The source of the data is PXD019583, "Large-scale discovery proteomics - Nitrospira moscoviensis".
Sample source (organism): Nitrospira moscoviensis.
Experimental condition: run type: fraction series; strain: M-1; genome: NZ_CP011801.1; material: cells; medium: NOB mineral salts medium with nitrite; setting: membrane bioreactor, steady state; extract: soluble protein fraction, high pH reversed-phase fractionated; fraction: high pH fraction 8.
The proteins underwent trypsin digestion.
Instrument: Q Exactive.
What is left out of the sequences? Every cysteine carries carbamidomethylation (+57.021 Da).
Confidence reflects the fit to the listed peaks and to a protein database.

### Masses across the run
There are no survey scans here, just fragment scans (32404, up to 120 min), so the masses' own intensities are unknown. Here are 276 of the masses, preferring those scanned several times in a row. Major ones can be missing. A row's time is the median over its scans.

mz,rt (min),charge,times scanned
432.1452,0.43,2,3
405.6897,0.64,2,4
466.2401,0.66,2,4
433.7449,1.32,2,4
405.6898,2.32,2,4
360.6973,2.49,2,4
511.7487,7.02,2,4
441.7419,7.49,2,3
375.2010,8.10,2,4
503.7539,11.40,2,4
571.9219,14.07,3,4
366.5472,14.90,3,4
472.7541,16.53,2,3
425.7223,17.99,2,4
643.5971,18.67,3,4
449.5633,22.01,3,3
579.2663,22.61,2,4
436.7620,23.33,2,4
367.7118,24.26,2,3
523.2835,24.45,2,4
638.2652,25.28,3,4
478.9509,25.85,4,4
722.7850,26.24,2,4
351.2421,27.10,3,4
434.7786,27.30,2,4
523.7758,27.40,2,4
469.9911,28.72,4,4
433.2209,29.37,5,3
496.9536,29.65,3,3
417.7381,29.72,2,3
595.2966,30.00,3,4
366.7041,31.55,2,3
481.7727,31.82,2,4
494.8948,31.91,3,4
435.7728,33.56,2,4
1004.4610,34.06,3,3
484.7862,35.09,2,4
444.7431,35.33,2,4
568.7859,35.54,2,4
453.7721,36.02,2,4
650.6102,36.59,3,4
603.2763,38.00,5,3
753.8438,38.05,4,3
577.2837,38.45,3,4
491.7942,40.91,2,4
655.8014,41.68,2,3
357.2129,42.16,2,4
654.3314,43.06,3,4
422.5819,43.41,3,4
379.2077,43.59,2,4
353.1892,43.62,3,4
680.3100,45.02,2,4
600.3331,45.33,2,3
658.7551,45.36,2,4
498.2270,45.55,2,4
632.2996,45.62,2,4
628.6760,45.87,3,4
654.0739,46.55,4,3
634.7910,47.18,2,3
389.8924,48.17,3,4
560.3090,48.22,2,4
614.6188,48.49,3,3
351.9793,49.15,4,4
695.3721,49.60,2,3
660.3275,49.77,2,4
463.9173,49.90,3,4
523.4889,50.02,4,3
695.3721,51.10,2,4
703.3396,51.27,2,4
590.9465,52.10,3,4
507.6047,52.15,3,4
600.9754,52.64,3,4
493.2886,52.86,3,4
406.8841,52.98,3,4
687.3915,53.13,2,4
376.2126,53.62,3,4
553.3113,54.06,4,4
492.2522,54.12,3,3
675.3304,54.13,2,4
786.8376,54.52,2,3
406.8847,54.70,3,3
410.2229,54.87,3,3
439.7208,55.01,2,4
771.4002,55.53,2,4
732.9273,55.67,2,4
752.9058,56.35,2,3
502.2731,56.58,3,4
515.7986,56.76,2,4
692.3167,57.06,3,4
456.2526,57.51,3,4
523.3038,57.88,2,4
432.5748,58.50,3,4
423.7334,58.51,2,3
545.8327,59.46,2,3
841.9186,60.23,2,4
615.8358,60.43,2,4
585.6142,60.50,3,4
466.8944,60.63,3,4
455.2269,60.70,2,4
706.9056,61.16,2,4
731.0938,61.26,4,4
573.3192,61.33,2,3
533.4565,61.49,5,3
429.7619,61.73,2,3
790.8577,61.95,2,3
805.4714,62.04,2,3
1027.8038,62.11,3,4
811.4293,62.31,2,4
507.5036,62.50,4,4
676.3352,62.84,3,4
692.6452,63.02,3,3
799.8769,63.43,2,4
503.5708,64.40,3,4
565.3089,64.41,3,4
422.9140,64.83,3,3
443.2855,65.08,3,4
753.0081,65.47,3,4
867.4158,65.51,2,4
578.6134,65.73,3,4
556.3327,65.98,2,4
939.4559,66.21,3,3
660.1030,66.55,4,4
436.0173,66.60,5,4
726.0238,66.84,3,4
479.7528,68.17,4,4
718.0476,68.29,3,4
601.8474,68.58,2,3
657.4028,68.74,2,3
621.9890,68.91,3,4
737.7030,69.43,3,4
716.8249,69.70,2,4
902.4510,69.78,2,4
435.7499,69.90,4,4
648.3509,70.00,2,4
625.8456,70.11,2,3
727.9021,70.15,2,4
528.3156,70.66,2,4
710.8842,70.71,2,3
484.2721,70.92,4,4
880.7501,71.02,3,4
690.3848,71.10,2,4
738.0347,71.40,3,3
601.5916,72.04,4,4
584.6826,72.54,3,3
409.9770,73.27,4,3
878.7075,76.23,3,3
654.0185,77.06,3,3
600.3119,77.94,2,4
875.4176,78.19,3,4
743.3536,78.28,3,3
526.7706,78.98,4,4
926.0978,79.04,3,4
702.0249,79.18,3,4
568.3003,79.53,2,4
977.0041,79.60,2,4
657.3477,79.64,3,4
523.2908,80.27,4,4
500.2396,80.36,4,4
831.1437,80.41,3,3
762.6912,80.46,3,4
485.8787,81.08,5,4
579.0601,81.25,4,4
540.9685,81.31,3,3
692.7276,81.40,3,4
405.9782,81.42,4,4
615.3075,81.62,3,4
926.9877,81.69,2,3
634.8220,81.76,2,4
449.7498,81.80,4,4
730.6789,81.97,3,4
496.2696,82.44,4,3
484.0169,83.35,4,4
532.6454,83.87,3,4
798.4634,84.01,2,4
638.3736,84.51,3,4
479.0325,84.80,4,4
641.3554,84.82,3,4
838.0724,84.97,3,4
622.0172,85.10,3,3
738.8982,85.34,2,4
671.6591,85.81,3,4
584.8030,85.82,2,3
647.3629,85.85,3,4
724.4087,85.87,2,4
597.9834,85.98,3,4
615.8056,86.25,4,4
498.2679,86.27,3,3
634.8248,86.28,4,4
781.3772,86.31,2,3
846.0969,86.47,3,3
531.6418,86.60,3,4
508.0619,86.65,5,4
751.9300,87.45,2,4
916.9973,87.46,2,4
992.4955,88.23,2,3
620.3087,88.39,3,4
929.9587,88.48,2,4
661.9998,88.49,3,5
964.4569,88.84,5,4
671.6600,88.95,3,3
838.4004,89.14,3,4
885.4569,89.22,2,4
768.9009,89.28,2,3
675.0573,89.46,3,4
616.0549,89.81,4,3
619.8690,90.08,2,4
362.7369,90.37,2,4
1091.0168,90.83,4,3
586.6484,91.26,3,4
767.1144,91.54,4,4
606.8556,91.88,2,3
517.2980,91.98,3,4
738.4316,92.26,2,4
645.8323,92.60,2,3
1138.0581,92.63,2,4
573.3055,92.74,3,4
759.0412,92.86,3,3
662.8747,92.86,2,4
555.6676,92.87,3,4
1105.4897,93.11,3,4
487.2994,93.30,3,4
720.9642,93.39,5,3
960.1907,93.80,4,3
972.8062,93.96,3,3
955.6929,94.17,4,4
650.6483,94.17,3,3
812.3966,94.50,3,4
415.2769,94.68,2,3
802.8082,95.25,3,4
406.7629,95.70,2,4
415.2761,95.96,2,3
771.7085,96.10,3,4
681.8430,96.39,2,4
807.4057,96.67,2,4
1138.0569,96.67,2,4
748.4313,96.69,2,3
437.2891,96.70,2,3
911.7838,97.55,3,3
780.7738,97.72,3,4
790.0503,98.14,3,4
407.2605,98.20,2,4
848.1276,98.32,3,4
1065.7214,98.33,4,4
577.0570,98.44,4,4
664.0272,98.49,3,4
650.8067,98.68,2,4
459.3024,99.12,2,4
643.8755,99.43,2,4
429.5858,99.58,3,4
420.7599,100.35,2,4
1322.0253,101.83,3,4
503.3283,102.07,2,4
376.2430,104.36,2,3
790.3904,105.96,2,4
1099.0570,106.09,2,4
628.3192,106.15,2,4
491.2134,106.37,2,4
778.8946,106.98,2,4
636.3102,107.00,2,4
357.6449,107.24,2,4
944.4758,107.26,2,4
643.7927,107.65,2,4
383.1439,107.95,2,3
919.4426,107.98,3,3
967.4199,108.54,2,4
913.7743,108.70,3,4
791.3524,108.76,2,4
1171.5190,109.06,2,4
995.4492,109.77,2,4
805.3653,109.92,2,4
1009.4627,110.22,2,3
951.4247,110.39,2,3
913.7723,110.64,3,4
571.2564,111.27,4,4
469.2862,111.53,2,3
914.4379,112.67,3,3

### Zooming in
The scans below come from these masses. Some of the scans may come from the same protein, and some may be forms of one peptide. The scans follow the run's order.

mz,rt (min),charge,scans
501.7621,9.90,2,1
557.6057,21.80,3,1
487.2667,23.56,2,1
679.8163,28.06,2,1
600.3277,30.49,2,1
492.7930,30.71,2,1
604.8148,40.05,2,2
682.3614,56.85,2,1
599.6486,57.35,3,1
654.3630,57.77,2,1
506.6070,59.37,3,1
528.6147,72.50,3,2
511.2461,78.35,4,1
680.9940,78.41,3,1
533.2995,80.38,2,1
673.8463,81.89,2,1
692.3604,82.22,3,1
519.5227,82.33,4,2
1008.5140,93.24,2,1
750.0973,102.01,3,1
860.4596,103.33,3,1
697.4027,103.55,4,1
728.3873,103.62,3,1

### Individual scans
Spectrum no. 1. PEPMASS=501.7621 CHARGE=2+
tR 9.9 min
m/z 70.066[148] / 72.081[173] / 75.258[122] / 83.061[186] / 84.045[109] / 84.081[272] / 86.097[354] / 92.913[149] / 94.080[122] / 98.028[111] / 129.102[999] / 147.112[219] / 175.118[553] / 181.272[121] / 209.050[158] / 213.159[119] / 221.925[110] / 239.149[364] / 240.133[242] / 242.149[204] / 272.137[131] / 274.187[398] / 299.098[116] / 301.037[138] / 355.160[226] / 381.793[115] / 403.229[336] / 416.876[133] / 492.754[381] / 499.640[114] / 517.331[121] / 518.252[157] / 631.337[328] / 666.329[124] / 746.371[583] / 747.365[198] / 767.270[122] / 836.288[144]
Fragment assignments:
- 72.081: Imm-V
- 84.045: Imm-E-H2O
- 84.081: Imm-K-NH3
- 86.097: Imm-L/I
- 175.118: y1
- 239.149: b2-H2O
- 240.133: b2-NH3
- 274.187: y2
- 355.160: b3-NH3
- 403.229: y3
- 492.754: precursor-H2O++
- 518.252: y4
- 631.337: y5
- 746.371: y6
Ranked matches:
  QKDLDEVR, 99%

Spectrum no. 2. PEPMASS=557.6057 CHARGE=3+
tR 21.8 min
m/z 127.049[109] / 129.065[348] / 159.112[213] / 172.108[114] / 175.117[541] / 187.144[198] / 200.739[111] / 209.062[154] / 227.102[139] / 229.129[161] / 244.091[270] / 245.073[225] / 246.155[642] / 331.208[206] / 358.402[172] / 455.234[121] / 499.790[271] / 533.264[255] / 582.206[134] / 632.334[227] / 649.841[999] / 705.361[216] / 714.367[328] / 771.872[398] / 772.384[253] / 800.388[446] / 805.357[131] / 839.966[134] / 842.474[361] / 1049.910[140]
Fragment assignments:
- 129.065: b2
- 175.117: y1
- 229.129: y2-NH3
- 244.091: b3
- 245.073: internal DE
- 246.155: y2
- 499.790: y9++
- 533.264: y5
- 632.334: y6
- 649.841: y12++
- 705.361: y13-H2O++
- 714.367: y13++
- 771.872: y14++
- 800.388: y15++
- 842.474: y8
Ranked matches:
  AGDEGQDRPIVASEAR, 99%

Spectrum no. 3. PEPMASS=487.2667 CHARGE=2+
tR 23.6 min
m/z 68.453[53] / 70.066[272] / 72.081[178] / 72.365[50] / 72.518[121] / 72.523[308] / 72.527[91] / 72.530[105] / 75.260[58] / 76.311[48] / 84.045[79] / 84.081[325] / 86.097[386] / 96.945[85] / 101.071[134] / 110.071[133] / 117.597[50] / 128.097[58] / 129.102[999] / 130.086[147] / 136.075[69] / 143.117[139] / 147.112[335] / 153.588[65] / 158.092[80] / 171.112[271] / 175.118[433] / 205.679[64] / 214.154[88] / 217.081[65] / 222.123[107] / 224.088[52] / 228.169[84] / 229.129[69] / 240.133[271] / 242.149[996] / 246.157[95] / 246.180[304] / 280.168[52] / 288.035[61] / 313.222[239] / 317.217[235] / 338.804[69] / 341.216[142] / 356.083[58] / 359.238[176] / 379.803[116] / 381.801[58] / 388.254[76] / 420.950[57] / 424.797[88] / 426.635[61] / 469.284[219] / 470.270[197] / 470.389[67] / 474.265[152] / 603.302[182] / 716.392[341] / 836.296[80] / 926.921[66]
Fragment assignments:
- 84.045: Imm-E-H2O
- 84.081: Imm-K-NH3
- 86.097: Imm-L/I
- 158.092: y1-NH3
- 175.118: y1
- 229.129: y2-NH3
- 240.133: b2-H2O
- 246.157: y2
- 359.238: y3
- 474.265: y4
- 603.302: y5
- 716.392: y6
Ranked matches:
  EKLEDLAR, 99%

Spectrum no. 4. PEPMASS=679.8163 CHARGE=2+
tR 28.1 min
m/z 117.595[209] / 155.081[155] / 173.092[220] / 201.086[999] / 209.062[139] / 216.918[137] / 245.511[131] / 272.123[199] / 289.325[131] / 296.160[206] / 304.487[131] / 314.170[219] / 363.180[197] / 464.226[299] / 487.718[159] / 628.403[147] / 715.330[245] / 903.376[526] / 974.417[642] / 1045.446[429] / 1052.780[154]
Fragment assignments:
- 173.092: a2
- 201.086: b2
- 296.160: b3-H2O
- 314.170: b3
- 363.180: y3
- 464.226: y4
- 487.718: y9++
- 715.330: y6
- 903.376: y8
- 974.417: y9
- 1045.446: y10
Ranked matches:
  EALAAGMNHTMGR, 99%

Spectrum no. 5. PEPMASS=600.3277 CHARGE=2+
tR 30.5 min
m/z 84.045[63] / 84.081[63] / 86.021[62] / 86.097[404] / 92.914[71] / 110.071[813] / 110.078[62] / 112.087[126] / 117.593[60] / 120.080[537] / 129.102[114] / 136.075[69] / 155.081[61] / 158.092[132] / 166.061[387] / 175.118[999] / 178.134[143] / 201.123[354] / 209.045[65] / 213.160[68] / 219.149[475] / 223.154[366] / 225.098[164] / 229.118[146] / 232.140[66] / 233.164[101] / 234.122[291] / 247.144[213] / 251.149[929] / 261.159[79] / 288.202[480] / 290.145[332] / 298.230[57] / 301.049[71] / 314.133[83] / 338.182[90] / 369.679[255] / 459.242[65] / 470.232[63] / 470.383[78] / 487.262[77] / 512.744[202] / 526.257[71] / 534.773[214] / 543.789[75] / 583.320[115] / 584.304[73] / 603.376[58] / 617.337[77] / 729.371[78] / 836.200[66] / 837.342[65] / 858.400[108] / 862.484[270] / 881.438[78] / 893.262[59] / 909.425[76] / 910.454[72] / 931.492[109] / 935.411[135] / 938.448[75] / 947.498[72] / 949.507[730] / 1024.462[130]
Fragment assignments:
- 86.097: Imm-L/I
- 110.071: Imm-H
- 112.087: Imm-R-NH3
- 158.092: y1-NH3
- 175.118: y1
- 213.160: internal VL
- 223.154: a2
- 225.098: internal HS
- 232.140: y2
- 251.149: b2
- 338.182: b3
- 369.679: b7-H2O++
- 526.257: b5
- 543.789: y10++
- 862.484: y8
- 931.492: y9-H2O
- 949.507: y9
Ranked matches:
  LHSTSMVLVGR, 99%

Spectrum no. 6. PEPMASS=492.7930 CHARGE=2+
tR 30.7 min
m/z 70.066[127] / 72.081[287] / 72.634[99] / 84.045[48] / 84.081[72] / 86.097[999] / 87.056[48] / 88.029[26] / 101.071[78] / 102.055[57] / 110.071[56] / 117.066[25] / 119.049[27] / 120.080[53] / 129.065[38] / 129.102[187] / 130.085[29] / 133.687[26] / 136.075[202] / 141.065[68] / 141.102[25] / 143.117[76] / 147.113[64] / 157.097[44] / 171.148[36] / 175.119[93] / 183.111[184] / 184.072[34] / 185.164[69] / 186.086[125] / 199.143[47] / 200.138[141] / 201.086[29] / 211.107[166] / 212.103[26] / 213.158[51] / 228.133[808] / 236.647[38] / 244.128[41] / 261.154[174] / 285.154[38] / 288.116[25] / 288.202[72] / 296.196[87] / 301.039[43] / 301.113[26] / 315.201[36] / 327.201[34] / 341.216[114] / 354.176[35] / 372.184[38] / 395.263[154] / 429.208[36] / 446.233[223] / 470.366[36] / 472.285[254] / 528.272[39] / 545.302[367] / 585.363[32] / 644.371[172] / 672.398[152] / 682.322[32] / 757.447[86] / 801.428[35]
Fragment assignments:
- 72.081: Imm-V
- 84.045: Imm-Q-NH3
- 84.081: Imm-K-NH3
- 86.097: Imm-L/I
- 87.056: Imm-N
- 101.071: Imm-Q
- 129.102: y1-H2O
- 130.085: y1-NH3
- 147.113: y1
- 157.097: internal VG
- 171.148: internal VV-CO
- 185.164: internal LV-CO
- 186.086: internal GQ
- 199.143: internal VV
- 200.138: a2
- 211.107: b2-NH3
- 213.158: internal LV
- 228.133: b2
- 244.128: y2-NH3
- 261.154: y2
- 285.154: internal VGQ
- 327.201: internal NLV
- 341.216: b3
- 372.184: y3-NH3
- 429.208: y4-NH3
- 446.233: y4
- 528.272: y5-NH3
- 545.302: y5
- 644.371: y6
- 757.447: y7
Ranked matches:
  LNLVVGQNK, 99%

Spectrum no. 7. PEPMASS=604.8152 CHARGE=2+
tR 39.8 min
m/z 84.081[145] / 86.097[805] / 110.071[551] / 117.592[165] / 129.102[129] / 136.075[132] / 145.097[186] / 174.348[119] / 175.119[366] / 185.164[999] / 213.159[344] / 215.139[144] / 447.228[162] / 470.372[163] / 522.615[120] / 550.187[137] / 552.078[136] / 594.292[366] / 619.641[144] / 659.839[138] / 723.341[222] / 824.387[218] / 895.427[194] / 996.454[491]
Fragment assignments:
- 86.097: Imm-L/I
- 175.119: y1
- 185.164: a2
- 213.159: b2
- 215.139: internal LT
- 447.228: y4
- 594.292: y5
- 723.341: y6
- 824.387: y7
- 895.427: y8
Ranked matches:
  VLTATEFANSR, 99%

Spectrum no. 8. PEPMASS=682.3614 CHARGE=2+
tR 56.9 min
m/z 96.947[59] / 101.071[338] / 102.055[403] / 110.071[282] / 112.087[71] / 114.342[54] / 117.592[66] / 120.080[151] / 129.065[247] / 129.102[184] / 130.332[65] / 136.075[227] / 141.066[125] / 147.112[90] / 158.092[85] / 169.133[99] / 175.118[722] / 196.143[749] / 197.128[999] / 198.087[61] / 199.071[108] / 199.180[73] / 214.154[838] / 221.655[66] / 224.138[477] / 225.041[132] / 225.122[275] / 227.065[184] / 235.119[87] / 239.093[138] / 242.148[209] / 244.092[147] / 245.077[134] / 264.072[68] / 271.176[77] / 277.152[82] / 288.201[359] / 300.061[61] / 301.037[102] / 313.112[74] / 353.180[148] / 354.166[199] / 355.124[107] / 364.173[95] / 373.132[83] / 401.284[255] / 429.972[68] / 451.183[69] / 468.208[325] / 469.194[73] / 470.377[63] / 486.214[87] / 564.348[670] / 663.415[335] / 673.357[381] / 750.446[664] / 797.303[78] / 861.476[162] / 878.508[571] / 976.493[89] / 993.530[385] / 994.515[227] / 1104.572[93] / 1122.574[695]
Fragment assignments:
- 101.071: a1
- 102.055: Imm-E
- 112.087: Imm-R-NH3
- 136.075: Imm-Y
- 158.092: y1-NH3
- 175.118: y1
- 214.154: a2
- 224.138: b2-H2O
- 225.122: b2-NH3
- 227.065: internal ED-H2O
- 242.148: b2
- 244.092: internal DQ
- 245.077: internal ED
- 271.176: y2-NH3
- 277.152: internal YI
- 288.201: y2
- 353.180: b3-H2O
- 354.166: b3-NH3
- 355.124: internal EDQ-H2O
- 373.132: internal EDQ
- 401.284: y3
- 468.208: b4-H2O
- 469.194: b4-NH3
- 486.214: b4
- 564.348: y4
- 663.415: y5
- 673.357: precursor-H2O++
- 750.446: y6
- 861.476: y7-NH3
- 878.508: y7
- 993.530: y8
- 1104.572: y9-H2O
- 1122.574: y9
Ranked matches:
  QLEDQSVYILR, 99%

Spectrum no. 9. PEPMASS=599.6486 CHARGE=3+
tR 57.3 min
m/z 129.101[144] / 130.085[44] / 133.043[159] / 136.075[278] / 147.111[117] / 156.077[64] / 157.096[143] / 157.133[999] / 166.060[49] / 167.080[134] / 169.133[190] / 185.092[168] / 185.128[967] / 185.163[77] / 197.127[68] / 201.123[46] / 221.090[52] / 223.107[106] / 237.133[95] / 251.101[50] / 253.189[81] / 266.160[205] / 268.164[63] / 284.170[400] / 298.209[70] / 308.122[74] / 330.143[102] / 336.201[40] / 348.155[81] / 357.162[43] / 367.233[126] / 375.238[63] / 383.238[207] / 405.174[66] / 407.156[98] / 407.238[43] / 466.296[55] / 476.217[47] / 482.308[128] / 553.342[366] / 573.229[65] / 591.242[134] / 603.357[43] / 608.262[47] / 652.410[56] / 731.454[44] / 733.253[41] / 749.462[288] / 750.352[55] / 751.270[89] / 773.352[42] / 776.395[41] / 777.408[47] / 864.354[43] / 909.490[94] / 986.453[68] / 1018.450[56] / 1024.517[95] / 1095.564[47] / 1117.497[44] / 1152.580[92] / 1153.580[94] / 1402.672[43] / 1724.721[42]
Fragment assignments:
- 129.101: y1-H2O
- 130.085: y1-NH3
- 133.043: Imm-C(cam)
- 136.075: Imm-Y
- 147.111: y1
- 157.096: internal PS-CO
- 157.133: a2
- 167.080: internal PS-H2O
- 169.133: internal PV-CO
- 185.092: internal PS
- 185.128: b2
- 197.127: internal PV
- 221.090: internal YG
- 223.107: internal SY-CO
- 237.133: internal VH
- 251.101: internal SY
- 266.160: y2-H2O
- 268.164: internal PVA
- 284.170: y2
- 298.209: b3
- 308.122: internal SYG
- 330.143: internal PSY-H2O
- 336.201: internal VVH
- 348.155: internal PSY
- 367.233: internal PVAV
- 375.238: y7++
- 383.238: y3
- 405.174: internal PSYG
- 407.156: internal YGAD
- 407.238: internal AVVH
- 466.296: internal PVAVV
- 482.308: y4
- 553.342: y5
- 591.242: internal PSYGAD
- 603.357: internal PVAVVH
- 652.410: y6
- 749.462: y7
- 909.490: y8
- 1024.517: y9
- 1095.564: y10
- 1152.580: y11
- 1153.580: y11 M+1
- 1402.672: y13
Ranked matches:
  ALLPSYGADCPVAVVHK, 99%

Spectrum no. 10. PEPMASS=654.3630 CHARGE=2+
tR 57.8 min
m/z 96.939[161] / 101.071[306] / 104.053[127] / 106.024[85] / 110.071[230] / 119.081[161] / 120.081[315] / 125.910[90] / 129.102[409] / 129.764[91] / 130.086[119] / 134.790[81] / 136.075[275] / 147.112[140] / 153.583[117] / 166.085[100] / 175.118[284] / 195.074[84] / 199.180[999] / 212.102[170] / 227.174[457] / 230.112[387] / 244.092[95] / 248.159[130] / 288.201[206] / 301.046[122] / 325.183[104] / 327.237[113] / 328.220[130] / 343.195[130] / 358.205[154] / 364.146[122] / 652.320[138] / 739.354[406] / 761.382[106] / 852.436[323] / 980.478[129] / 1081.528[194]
Fragment assignments:
- 101.071: Imm-Q
- 120.081: Imm-F
- 129.102: y1-H2O
- 130.086: y1-NH3
- 147.112: y1
- 199.180: a2
- 212.102: internal TQ-H2O
- 227.174: b2
- 230.112: internal TQ
- 248.159: y2
- 325.183: internal LTQ-H2O
- 328.220: b3
- 343.195: internal LTQ
- 358.205: y3-H2O
- 364.146: internal SEF
- 652.320: y5
- 739.354: y6
- 852.436: y7
- 1081.528: y9
Ranked matches:
  LLTQLSEFQTK, 99%

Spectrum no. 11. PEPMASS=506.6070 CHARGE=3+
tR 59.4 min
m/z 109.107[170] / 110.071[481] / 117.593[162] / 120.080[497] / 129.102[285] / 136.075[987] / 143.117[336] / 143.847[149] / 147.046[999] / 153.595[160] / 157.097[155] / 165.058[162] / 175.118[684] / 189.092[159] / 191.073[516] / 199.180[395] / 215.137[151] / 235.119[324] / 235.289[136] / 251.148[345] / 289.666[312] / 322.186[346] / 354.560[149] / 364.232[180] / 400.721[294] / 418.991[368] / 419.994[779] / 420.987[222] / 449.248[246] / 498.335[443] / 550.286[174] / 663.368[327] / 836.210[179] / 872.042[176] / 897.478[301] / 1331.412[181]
Fragment assignments:
- 110.071: Imm-H
- 120.080: Imm-F
- 129.102: a2
- 136.075: Imm-Y
- 157.097: b2
- 175.118: y1
- 322.186: y2
- 400.721: y6++
- 449.248: y7++
Ranked matches:
  VGLYTSPHLVEFR, 90%

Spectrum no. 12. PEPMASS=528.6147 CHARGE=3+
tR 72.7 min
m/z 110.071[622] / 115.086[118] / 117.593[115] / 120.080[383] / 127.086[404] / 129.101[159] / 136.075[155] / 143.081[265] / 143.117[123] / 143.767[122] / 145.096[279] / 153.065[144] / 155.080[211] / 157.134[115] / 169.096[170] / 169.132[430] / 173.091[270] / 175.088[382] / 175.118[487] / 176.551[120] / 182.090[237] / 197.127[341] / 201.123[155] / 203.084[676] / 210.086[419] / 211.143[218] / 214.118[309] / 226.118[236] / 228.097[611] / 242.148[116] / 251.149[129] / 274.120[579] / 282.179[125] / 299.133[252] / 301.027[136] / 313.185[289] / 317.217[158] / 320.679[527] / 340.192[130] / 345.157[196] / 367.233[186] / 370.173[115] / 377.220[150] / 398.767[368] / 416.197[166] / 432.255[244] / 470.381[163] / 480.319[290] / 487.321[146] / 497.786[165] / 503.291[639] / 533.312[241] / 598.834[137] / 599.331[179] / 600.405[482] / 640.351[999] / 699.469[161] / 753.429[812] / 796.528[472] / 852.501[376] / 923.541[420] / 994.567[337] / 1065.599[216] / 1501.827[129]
Fragment assignments:
- 110.071: Imm-H
- 175.118: y1
- 214.118: internal AAA
- 228.097: b3-H2O
- 242.148: internal AAV
- 274.120: internal AAM
- 299.133: b4-H2O
- 313.185: internal AAAV
- 320.679: y6++
- 345.157: internal AAMA
- 370.173: b5-H2O
- 377.220: y7++
- 432.255: y4
- 497.786: y10++
- 503.291: y5
- 533.312: y11++
- 598.834: y12++
- 599.331: y12++ M+1
- 640.351: y6
- 753.429: y7
- 852.501: y8
- 923.541: y9
- 994.567: y10
- 1065.599: y11
Ranked matches:
  GSTAAMAAAVLHASGLR, 99%

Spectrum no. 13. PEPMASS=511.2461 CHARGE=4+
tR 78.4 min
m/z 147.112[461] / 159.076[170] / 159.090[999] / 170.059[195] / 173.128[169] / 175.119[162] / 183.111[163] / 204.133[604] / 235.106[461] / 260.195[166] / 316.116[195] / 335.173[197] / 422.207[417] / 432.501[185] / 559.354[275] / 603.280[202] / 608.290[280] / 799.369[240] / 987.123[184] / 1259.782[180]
Fragment assignments:
- 147.112: y1
- 159.090: Imm-W
- 204.133: y2
- 235.106: internal AY
- 335.173: y3
- 422.207: y4
- 608.290: y5
Ranked matches:
  EAYKHFDNLAMLWSMGK with an M+1 precursor, 85%

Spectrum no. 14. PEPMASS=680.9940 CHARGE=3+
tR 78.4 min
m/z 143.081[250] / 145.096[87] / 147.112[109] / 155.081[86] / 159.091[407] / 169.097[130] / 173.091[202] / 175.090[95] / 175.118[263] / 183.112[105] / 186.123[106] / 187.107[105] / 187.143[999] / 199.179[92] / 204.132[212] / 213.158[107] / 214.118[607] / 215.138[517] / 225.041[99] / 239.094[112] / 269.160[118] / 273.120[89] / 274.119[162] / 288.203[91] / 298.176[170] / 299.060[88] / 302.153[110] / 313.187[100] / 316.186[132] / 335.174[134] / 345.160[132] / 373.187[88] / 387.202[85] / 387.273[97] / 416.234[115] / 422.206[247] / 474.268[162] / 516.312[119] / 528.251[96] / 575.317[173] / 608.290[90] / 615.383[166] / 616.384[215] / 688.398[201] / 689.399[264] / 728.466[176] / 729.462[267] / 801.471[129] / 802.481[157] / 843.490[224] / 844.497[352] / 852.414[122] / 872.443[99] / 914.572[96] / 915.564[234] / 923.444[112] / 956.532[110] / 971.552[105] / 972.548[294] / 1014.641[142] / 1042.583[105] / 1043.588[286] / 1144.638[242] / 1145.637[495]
Fragment assignments:
- 147.112: y1
- 159.091: Imm-W
- 173.091: a2
- 186.123: y2-H2O
- 187.107: y2-NH3
- 204.132: y2
- 335.174: y3
- 422.206: y4
- 608.290: y5
- 852.414: y7
- 923.444: y8
Ranked matches:
  EAYKHFDNLAMLWSMGK, 90%
Probable co-eluting peptide: AAAMVLIITGNVGK (2+, m/z 679.40): b2 143.081, b3 214.118, b4 345.160, y5 474.268, y6 575.317, y7 688.398

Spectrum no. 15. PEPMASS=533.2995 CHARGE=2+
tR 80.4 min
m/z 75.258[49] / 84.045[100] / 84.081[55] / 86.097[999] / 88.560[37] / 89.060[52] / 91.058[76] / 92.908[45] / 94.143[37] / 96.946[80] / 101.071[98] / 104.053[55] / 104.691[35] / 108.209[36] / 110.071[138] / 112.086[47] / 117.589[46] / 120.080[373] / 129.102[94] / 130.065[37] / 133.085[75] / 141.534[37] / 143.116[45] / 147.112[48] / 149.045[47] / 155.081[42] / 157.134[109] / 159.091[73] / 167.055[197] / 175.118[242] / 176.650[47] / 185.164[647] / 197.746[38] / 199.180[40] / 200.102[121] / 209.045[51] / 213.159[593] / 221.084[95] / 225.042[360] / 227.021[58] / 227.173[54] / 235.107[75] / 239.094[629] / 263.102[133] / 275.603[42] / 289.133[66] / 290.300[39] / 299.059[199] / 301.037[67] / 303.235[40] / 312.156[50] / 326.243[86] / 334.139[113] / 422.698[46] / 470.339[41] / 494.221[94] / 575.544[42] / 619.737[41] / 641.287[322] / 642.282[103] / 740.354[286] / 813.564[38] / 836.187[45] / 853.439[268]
Fragment assignments:
- 86.097: Imm-L/I
- 104.053: Imm-M
- 112.086: Imm-R-NH3
- 120.080: Imm-F
- 175.118: y1
- 185.164: a2
- 199.180: internal LL-CO
- 213.159: b2
- 227.173: internal LL
- 289.133: y2-NH3
- 326.243: b3
- 494.221: y4
- 641.287: y5
- 740.354: y6
- 853.439: y7
Ranked matches:
  VLLVFGMMR, 99%

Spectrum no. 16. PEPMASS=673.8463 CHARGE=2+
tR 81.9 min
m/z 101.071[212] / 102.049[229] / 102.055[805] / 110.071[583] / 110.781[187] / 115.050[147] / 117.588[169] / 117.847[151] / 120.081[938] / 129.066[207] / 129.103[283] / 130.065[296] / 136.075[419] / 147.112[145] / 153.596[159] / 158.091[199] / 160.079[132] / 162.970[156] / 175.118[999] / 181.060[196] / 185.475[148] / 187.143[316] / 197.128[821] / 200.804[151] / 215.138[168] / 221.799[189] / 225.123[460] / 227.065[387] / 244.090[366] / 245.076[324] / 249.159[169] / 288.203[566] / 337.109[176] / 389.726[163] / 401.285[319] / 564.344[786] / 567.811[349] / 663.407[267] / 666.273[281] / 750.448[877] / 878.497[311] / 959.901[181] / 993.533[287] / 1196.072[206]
Against scan 8, the neutral mass is about 17.03 Da lighter. Shared peaks include that scan's y1, y2, y3, y4, y6, y7 and y8. Moved by the same mass: that scan's b2 to 225.123.
Fragment assignments:
- 101.071: Imm-Q
- 102.055: Imm-E
- 136.075: Imm-Y
- 158.091: y1-NH3
- 175.118: y1
- 197.128: a2
- 225.123: b2
- 227.065: internal ED-H2O
- 244.090: internal DQ
- 245.076: internal ED
- 288.203: y2
- 401.285: y3
- 564.344: y4
- 666.273: b6-H2O
- 750.448: y6
- 878.497: y7
- 993.533: y8
Ranked matches:
  (-17.03)-QLEDQSVYILR, 99%

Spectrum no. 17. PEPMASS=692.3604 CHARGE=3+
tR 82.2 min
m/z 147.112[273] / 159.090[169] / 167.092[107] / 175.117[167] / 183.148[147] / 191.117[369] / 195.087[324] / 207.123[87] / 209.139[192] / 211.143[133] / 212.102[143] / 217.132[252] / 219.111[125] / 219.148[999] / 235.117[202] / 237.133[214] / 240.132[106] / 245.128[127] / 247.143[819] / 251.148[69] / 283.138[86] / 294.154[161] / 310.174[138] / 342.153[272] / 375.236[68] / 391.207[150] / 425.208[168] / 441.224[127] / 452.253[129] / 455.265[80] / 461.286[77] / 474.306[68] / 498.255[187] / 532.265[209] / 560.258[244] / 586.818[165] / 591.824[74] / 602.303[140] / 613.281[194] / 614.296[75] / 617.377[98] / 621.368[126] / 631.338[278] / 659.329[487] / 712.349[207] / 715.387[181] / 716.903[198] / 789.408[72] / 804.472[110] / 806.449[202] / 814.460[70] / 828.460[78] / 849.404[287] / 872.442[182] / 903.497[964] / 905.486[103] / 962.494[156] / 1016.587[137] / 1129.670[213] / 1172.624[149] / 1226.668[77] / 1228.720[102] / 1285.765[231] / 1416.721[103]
Fragment assignments:
- 147.112: y1
- 191.117: a2
- 219.111: b2
- 294.154: internal GHV
- 310.174: y2
- 342.153: internal FGH
- 391.207: internal GHVP
- 425.208: y7++
- 441.224: internal FGHV
- 455.265: internal PFPL
- 461.286: internal PLLH
- 498.255: y4
- 532.265: a5
- 560.258: b5
- 586.818: y10++
- 613.281: y5
- 631.338: a6
- 659.329: b6
- 712.349: y6
- 789.408: b14++
- 849.404: y7
- 962.494: y8
- 1172.624: y10
- 1226.668: b11
Ranked matches:
  AFFGHVPFPLLHVDTSYK, 99%
Probable co-eluting peptide: FVVPNPHGVLLPGQFVTVR (3+, m/z 692.73): y1 175.117, b2 247.143, y3 375.236, y5 621.368, y7 806.449, y8 903.497, y9 1016.587, y10 1129.670, y12 1285.765

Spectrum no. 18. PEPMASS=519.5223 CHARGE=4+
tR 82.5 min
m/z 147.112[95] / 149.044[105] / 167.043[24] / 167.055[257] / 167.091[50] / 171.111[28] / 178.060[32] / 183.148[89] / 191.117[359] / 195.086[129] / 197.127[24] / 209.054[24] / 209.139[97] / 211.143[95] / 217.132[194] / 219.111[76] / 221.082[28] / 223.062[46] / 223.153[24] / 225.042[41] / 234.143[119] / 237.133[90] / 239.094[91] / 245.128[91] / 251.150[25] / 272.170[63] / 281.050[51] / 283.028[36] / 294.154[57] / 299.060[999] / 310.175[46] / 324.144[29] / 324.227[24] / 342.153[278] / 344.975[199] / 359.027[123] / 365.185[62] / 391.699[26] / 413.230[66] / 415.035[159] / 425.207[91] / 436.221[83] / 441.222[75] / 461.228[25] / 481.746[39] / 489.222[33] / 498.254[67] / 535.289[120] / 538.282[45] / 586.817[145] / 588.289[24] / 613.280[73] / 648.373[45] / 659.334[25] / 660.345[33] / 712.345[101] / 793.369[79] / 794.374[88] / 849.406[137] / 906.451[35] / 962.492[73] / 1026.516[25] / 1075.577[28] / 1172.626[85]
Same neutral mass as scan 17, at another charge and at about the same time. Recurring here: scan 17's y4, y5, y6, y7, y7++, y8, y10 and y10++.
Fragment assignments:
- 147.112: y1
- 191.117: a2
- 219.111: b2
- 294.154: internal GHV
- 310.175: y2
- 324.227: internal PLL
- 342.153: internal FGH
- 425.207: y7++
- 441.222: internal FGHV
- 481.746: y8++
- 489.222: internal FFGH
- 498.254: y4
- 586.817: y10++
- 613.280: y5
- 659.334: b6
- 660.345: y11++
- 712.345: y6
- 849.406: y7
- 962.492: y8
- 1075.577: y9
- 1172.626: y10
Ranked matches:
  AFFGHVPFPLLHVDTSYK, 99%

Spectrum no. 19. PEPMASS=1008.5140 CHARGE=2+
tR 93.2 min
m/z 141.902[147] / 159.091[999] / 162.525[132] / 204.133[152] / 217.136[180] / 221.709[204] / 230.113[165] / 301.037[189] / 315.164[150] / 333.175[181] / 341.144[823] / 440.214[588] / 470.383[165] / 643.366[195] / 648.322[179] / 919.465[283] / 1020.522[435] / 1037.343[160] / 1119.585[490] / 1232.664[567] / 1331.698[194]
Fragment assignments:
- 159.091: Imm-W
- 204.133: y2
- 315.164: y3-H2O
- 333.175: y3
- 341.144: internal PDQ
- 440.214: internal PDQV
- 648.322: y6
- 919.465: y9
- 1020.522: y10
- 1119.585: y11
- 1232.664: y12
Ranked matches:
  ASWPDQVIVTGTLSDIEGK, 90%

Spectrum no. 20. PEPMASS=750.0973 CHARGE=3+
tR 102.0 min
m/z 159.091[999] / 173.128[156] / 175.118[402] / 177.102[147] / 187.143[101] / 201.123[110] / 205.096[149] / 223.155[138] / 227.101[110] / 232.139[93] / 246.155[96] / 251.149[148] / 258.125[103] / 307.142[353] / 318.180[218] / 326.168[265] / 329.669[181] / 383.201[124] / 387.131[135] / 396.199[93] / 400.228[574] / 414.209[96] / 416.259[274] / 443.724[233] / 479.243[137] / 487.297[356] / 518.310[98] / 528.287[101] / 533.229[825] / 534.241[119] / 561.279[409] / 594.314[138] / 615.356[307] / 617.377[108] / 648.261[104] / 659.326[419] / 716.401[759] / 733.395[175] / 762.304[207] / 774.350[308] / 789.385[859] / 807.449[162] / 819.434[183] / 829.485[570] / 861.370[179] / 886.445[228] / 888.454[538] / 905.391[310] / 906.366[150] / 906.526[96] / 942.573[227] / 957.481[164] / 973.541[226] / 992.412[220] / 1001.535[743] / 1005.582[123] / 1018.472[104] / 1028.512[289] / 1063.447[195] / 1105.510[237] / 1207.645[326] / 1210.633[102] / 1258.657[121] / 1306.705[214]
Fragment assignments:
- 175.118: y1
- 177.102: a2
- 205.096: b2
- 246.155: y2
- 318.180: b3
- 416.259: y4
- 487.297: y5
- 615.356: y6
- 617.377: internal PLHAVV
- 716.401: y7
- 807.449: b8
- 829.485: y8
- 906.526: b9
- 942.573: y9
- 1005.582: b10
- 1207.645: b12
- 1306.705: b13
Ranked matches:
  GFLAPLHAVVSDVILTQAGLAR, 99%
Probable co-eluting peptide: HIYFPLDAAISLMDMQPAGR (3+, m/z 749.37): y2 232.139, b2 251.149, y4 400.228, b3 414.209, y5 528.287, b4 561.279, y6 659.326, y7 774.350, b7 886.445, y8 905.391, b8 957.481, y9 1018.472, b9 1028.512, y10 1105.510

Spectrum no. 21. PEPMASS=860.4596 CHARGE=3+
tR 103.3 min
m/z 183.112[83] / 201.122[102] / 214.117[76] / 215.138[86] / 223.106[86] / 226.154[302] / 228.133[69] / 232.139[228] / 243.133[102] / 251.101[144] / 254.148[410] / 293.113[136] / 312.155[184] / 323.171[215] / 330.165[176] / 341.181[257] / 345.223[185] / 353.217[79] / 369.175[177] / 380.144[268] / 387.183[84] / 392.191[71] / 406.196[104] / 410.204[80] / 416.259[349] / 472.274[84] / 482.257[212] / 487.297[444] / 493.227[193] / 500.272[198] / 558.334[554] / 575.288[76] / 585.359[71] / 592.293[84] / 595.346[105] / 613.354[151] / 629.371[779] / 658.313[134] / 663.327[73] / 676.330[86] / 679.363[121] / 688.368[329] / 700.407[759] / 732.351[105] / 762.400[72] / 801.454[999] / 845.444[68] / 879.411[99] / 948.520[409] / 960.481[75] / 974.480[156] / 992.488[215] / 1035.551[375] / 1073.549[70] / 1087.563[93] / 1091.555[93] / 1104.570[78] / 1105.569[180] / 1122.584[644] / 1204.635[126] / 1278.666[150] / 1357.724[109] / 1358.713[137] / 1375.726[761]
Fragment assignments:
- 183.112: b2-H2O
- 201.122: b2
- 214.117: internal AAA
- 215.138: internal EL-CO
- 223.106: internal SY-CO
- 232.139: y2
- 243.133: internal EL
- 251.101: internal SY
- 254.148: internal VPG
- 293.113: internal YE
- 312.155: b3-H2O
- 330.165: b3
- 341.181: internal PGVS
- 345.223: y3
- 353.217: internal VPGV
- 380.144: internal SYE
- 387.183: internal SELG
- 406.196: internal YEI
- 416.259: y4
- 472.274: a5
- 482.257: b5-H2O
- 487.297: y5
- 493.227: internal ISYE
- 500.272: b5
- 558.334: y6
- 585.359: a6
- 595.346: b6-H2O
- 613.354: b6
- 629.371: y7
- 679.363: y15-H2O++
- 688.368: y15++
- 700.407: y8
- 801.454: y9
- 845.444: b8-H2O
- 948.520: y10
- 974.480: b9-H2O
- 992.488: b9
- 1035.551: y11
- 1087.563: b10-H2O
- 1104.570: y12-H2O
- 1105.569: b10
- 1122.584: y12
- 1204.635: b11
- 1278.666: y14
- 1357.724: y15-H2O
- 1358.713: b13
- 1375.726: y15
Ranked matches:
  LSELGISYEIVPGVSSFTAAAAALGR, 99%

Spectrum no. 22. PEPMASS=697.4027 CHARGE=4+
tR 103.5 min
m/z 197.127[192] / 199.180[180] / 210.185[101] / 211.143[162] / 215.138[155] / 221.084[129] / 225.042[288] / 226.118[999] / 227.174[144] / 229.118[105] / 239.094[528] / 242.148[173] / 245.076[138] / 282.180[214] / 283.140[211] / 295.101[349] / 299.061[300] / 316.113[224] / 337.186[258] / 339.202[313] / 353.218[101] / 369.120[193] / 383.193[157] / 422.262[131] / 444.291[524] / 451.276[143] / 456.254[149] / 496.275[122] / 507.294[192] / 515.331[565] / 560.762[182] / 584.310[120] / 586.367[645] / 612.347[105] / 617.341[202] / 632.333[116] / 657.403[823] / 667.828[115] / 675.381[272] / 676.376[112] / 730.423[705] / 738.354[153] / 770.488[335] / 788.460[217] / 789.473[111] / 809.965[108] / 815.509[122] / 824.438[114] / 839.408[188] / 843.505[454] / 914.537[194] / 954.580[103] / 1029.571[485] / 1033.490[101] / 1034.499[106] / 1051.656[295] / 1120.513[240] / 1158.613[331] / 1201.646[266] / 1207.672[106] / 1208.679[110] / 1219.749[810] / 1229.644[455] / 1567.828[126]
Fragment assignments:
- 199.180: internal LI-CO
- 211.143: internal IP
- 226.118: internal PQ
- 227.174: internal LI
- 242.148: internal QI
- 245.076: internal DE
- 282.180: internal IPA
- 316.113: internal ADE
- 337.186: internal PAPA
- 339.202: internal PQI
- 353.218: internal APAL
- 422.262: b7++
- 444.291: y4
- 507.294: internal PQIPA
- 515.331: y5
- 586.367: y6
- 617.341: b5
- 657.403: y7
- 730.423: b6
- 770.488: y8
- 815.509: a7
- 824.438: b15-NH3++
- 843.505: b7
- 914.537: b8
- 1029.571: b9
- 1051.656: y11
- 1158.613: b10
- 1219.749: y13
- 1229.644: b11
- 1567.828: b14
Ranked matches:
  VRFDVLIADEAPQIPAPALLAAAGLVR, 99%

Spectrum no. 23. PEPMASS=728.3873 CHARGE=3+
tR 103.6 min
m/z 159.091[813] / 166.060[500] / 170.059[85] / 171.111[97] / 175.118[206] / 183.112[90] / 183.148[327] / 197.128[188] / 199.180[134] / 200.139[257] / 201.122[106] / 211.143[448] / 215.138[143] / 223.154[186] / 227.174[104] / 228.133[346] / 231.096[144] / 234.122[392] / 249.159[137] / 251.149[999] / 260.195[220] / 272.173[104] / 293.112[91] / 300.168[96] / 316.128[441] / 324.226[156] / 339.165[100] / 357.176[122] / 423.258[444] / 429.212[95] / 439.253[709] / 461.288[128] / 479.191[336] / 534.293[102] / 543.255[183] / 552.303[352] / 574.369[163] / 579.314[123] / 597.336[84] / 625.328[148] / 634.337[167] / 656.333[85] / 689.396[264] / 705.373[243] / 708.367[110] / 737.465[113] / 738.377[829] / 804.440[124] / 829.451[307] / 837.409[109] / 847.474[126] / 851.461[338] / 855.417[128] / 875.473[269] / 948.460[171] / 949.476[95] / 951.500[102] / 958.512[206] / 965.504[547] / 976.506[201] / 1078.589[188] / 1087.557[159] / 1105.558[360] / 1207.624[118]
Fragment assignments:
- 159.091: Imm-W
- 183.148: internal PL-CO
- 199.180: internal LL-CO
- 200.139: internal IN-CO
- 211.143: internal PL
- 223.154: a2
- 227.174: internal LL
- 228.133: internal IN
- 231.096: internal TE
- 251.149: b2
- 260.195: y2
- 272.173: internal IW-CO
- 293.112: internal EY
- 300.168: internal IW
- 316.128: internal WE
- 324.226: internal PLL
- 339.165: internal EIN-H2O
- 357.176: internal EIN
- 423.258: y3
- 429.212: internal IWE
- 439.253: internal PLLD
- 461.288: b4
- 479.191: internal WEY
- 534.293: y4-H2O
- 543.255: internal NIWE
- 552.303: y4
- 574.369: b5
- 625.328: internal PLLDW
- 689.396: b6
- 738.377: y5
- 847.474: a7
- 851.461: y6
- 875.473: b7
- 958.512: b8-H2O
- 965.504: y7
- 1078.589: y8
- 1087.557: b9-H2O
- 1105.558: b9
- 1207.624: y9
Ranked matches:
  IHPLLDWTEINIWEYIK, 99%

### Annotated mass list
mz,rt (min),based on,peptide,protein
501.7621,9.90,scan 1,QKDLDEVR,DNA2/NAM7 helicase helicase domain-containing protein (A0A0K2G6J9)
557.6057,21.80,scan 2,AGDEGQDRPIVASEAR,DNA2/NAM7 helicase helicase domain-containing protein (A0A0K2G6J9)
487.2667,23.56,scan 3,EKLEDLAR,cobM
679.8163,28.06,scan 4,EALAAGMNHTMGR,cysD
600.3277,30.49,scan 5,LHSTSMVLVGR,cobM
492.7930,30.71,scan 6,LNLVVGQNK,cysD
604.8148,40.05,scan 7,VLTATEFANSR,cobM
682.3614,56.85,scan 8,QLEDQSVYILR,cysD
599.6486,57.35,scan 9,ALLPSYGADCPVAVVHK,cobM
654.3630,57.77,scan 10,LLTQLSEFQTK,DNA2/NAM7 helicase helicase domain-containing protein (A0A0K2G6J9)
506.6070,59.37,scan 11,VGLYTSPHLVEFR,folC
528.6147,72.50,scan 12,GSTAAMAAAVLHASGLR,folC
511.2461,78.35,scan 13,EAYKHFDNLAMLWSMGK with an M+1 precursor,cysD
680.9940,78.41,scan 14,EAYKHFDNLAMLWSMGK,cysD
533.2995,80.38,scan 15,VLLVFGMMR,folC
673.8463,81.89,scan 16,(-17.03)-QLEDQSVYILR,cysD
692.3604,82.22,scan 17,AFFGHVPFPLLHVDTSYK,cysD
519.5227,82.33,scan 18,AFFGHVPFPLLHVDTSYK,cysD
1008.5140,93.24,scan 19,ASWPDQVIVTGTLSDIEGK,cobM
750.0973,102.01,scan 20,GFLAPLHAVVSDVILTQAGLAR,folC
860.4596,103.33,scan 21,LSELGISYEIVPGVSSFTAAAAALGR,cobM
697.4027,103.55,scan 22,VRFDVLIADEAPQIPAPALLAAAGLVR,DNA2/NAM7 helicase helicase domain-containing protein (A0A0K2G6J9)
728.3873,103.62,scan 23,IHPLLDWTEINIWEYIK,cysD

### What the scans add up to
- Scans 1, 2, 10 and 22: 4 peptides of DNA2/NAM7 helicase helicase domain-containing protein (NITMOv2_0128, A0A0K2G6J9). These scans cover residues 21-36, 279-286, 292-302 and 430-456 of its 485 residues.
- Scans 3, 5, 7, 9, 19 and 21: 6 peptides of Precorrin-4 C(11)-methyltransferase (cobM, A0A0K2GAQ3). These scans cover residues 97-122, 148-155, 175-210 and 216-237 of its 263 residues.
- Scans 4, 6, 8, 13, 14, 16, 17, 18 and 23: 6 peptides of Sulfate adenylyltransferase subunit 2 (cysD, A0A0K2G762). These scans cover residues 6-33, 45-62, 79-100 and 176-192 of its 265 residues.
- Scans 11, 12, 15 and 20: 4 peptides of Dihydrofolate synthase/folylpolyglutamate synthase (folC, A0A0K2GAG2). These scans cover residues 53-82, 331-339 and 345-366 of its 433 residues.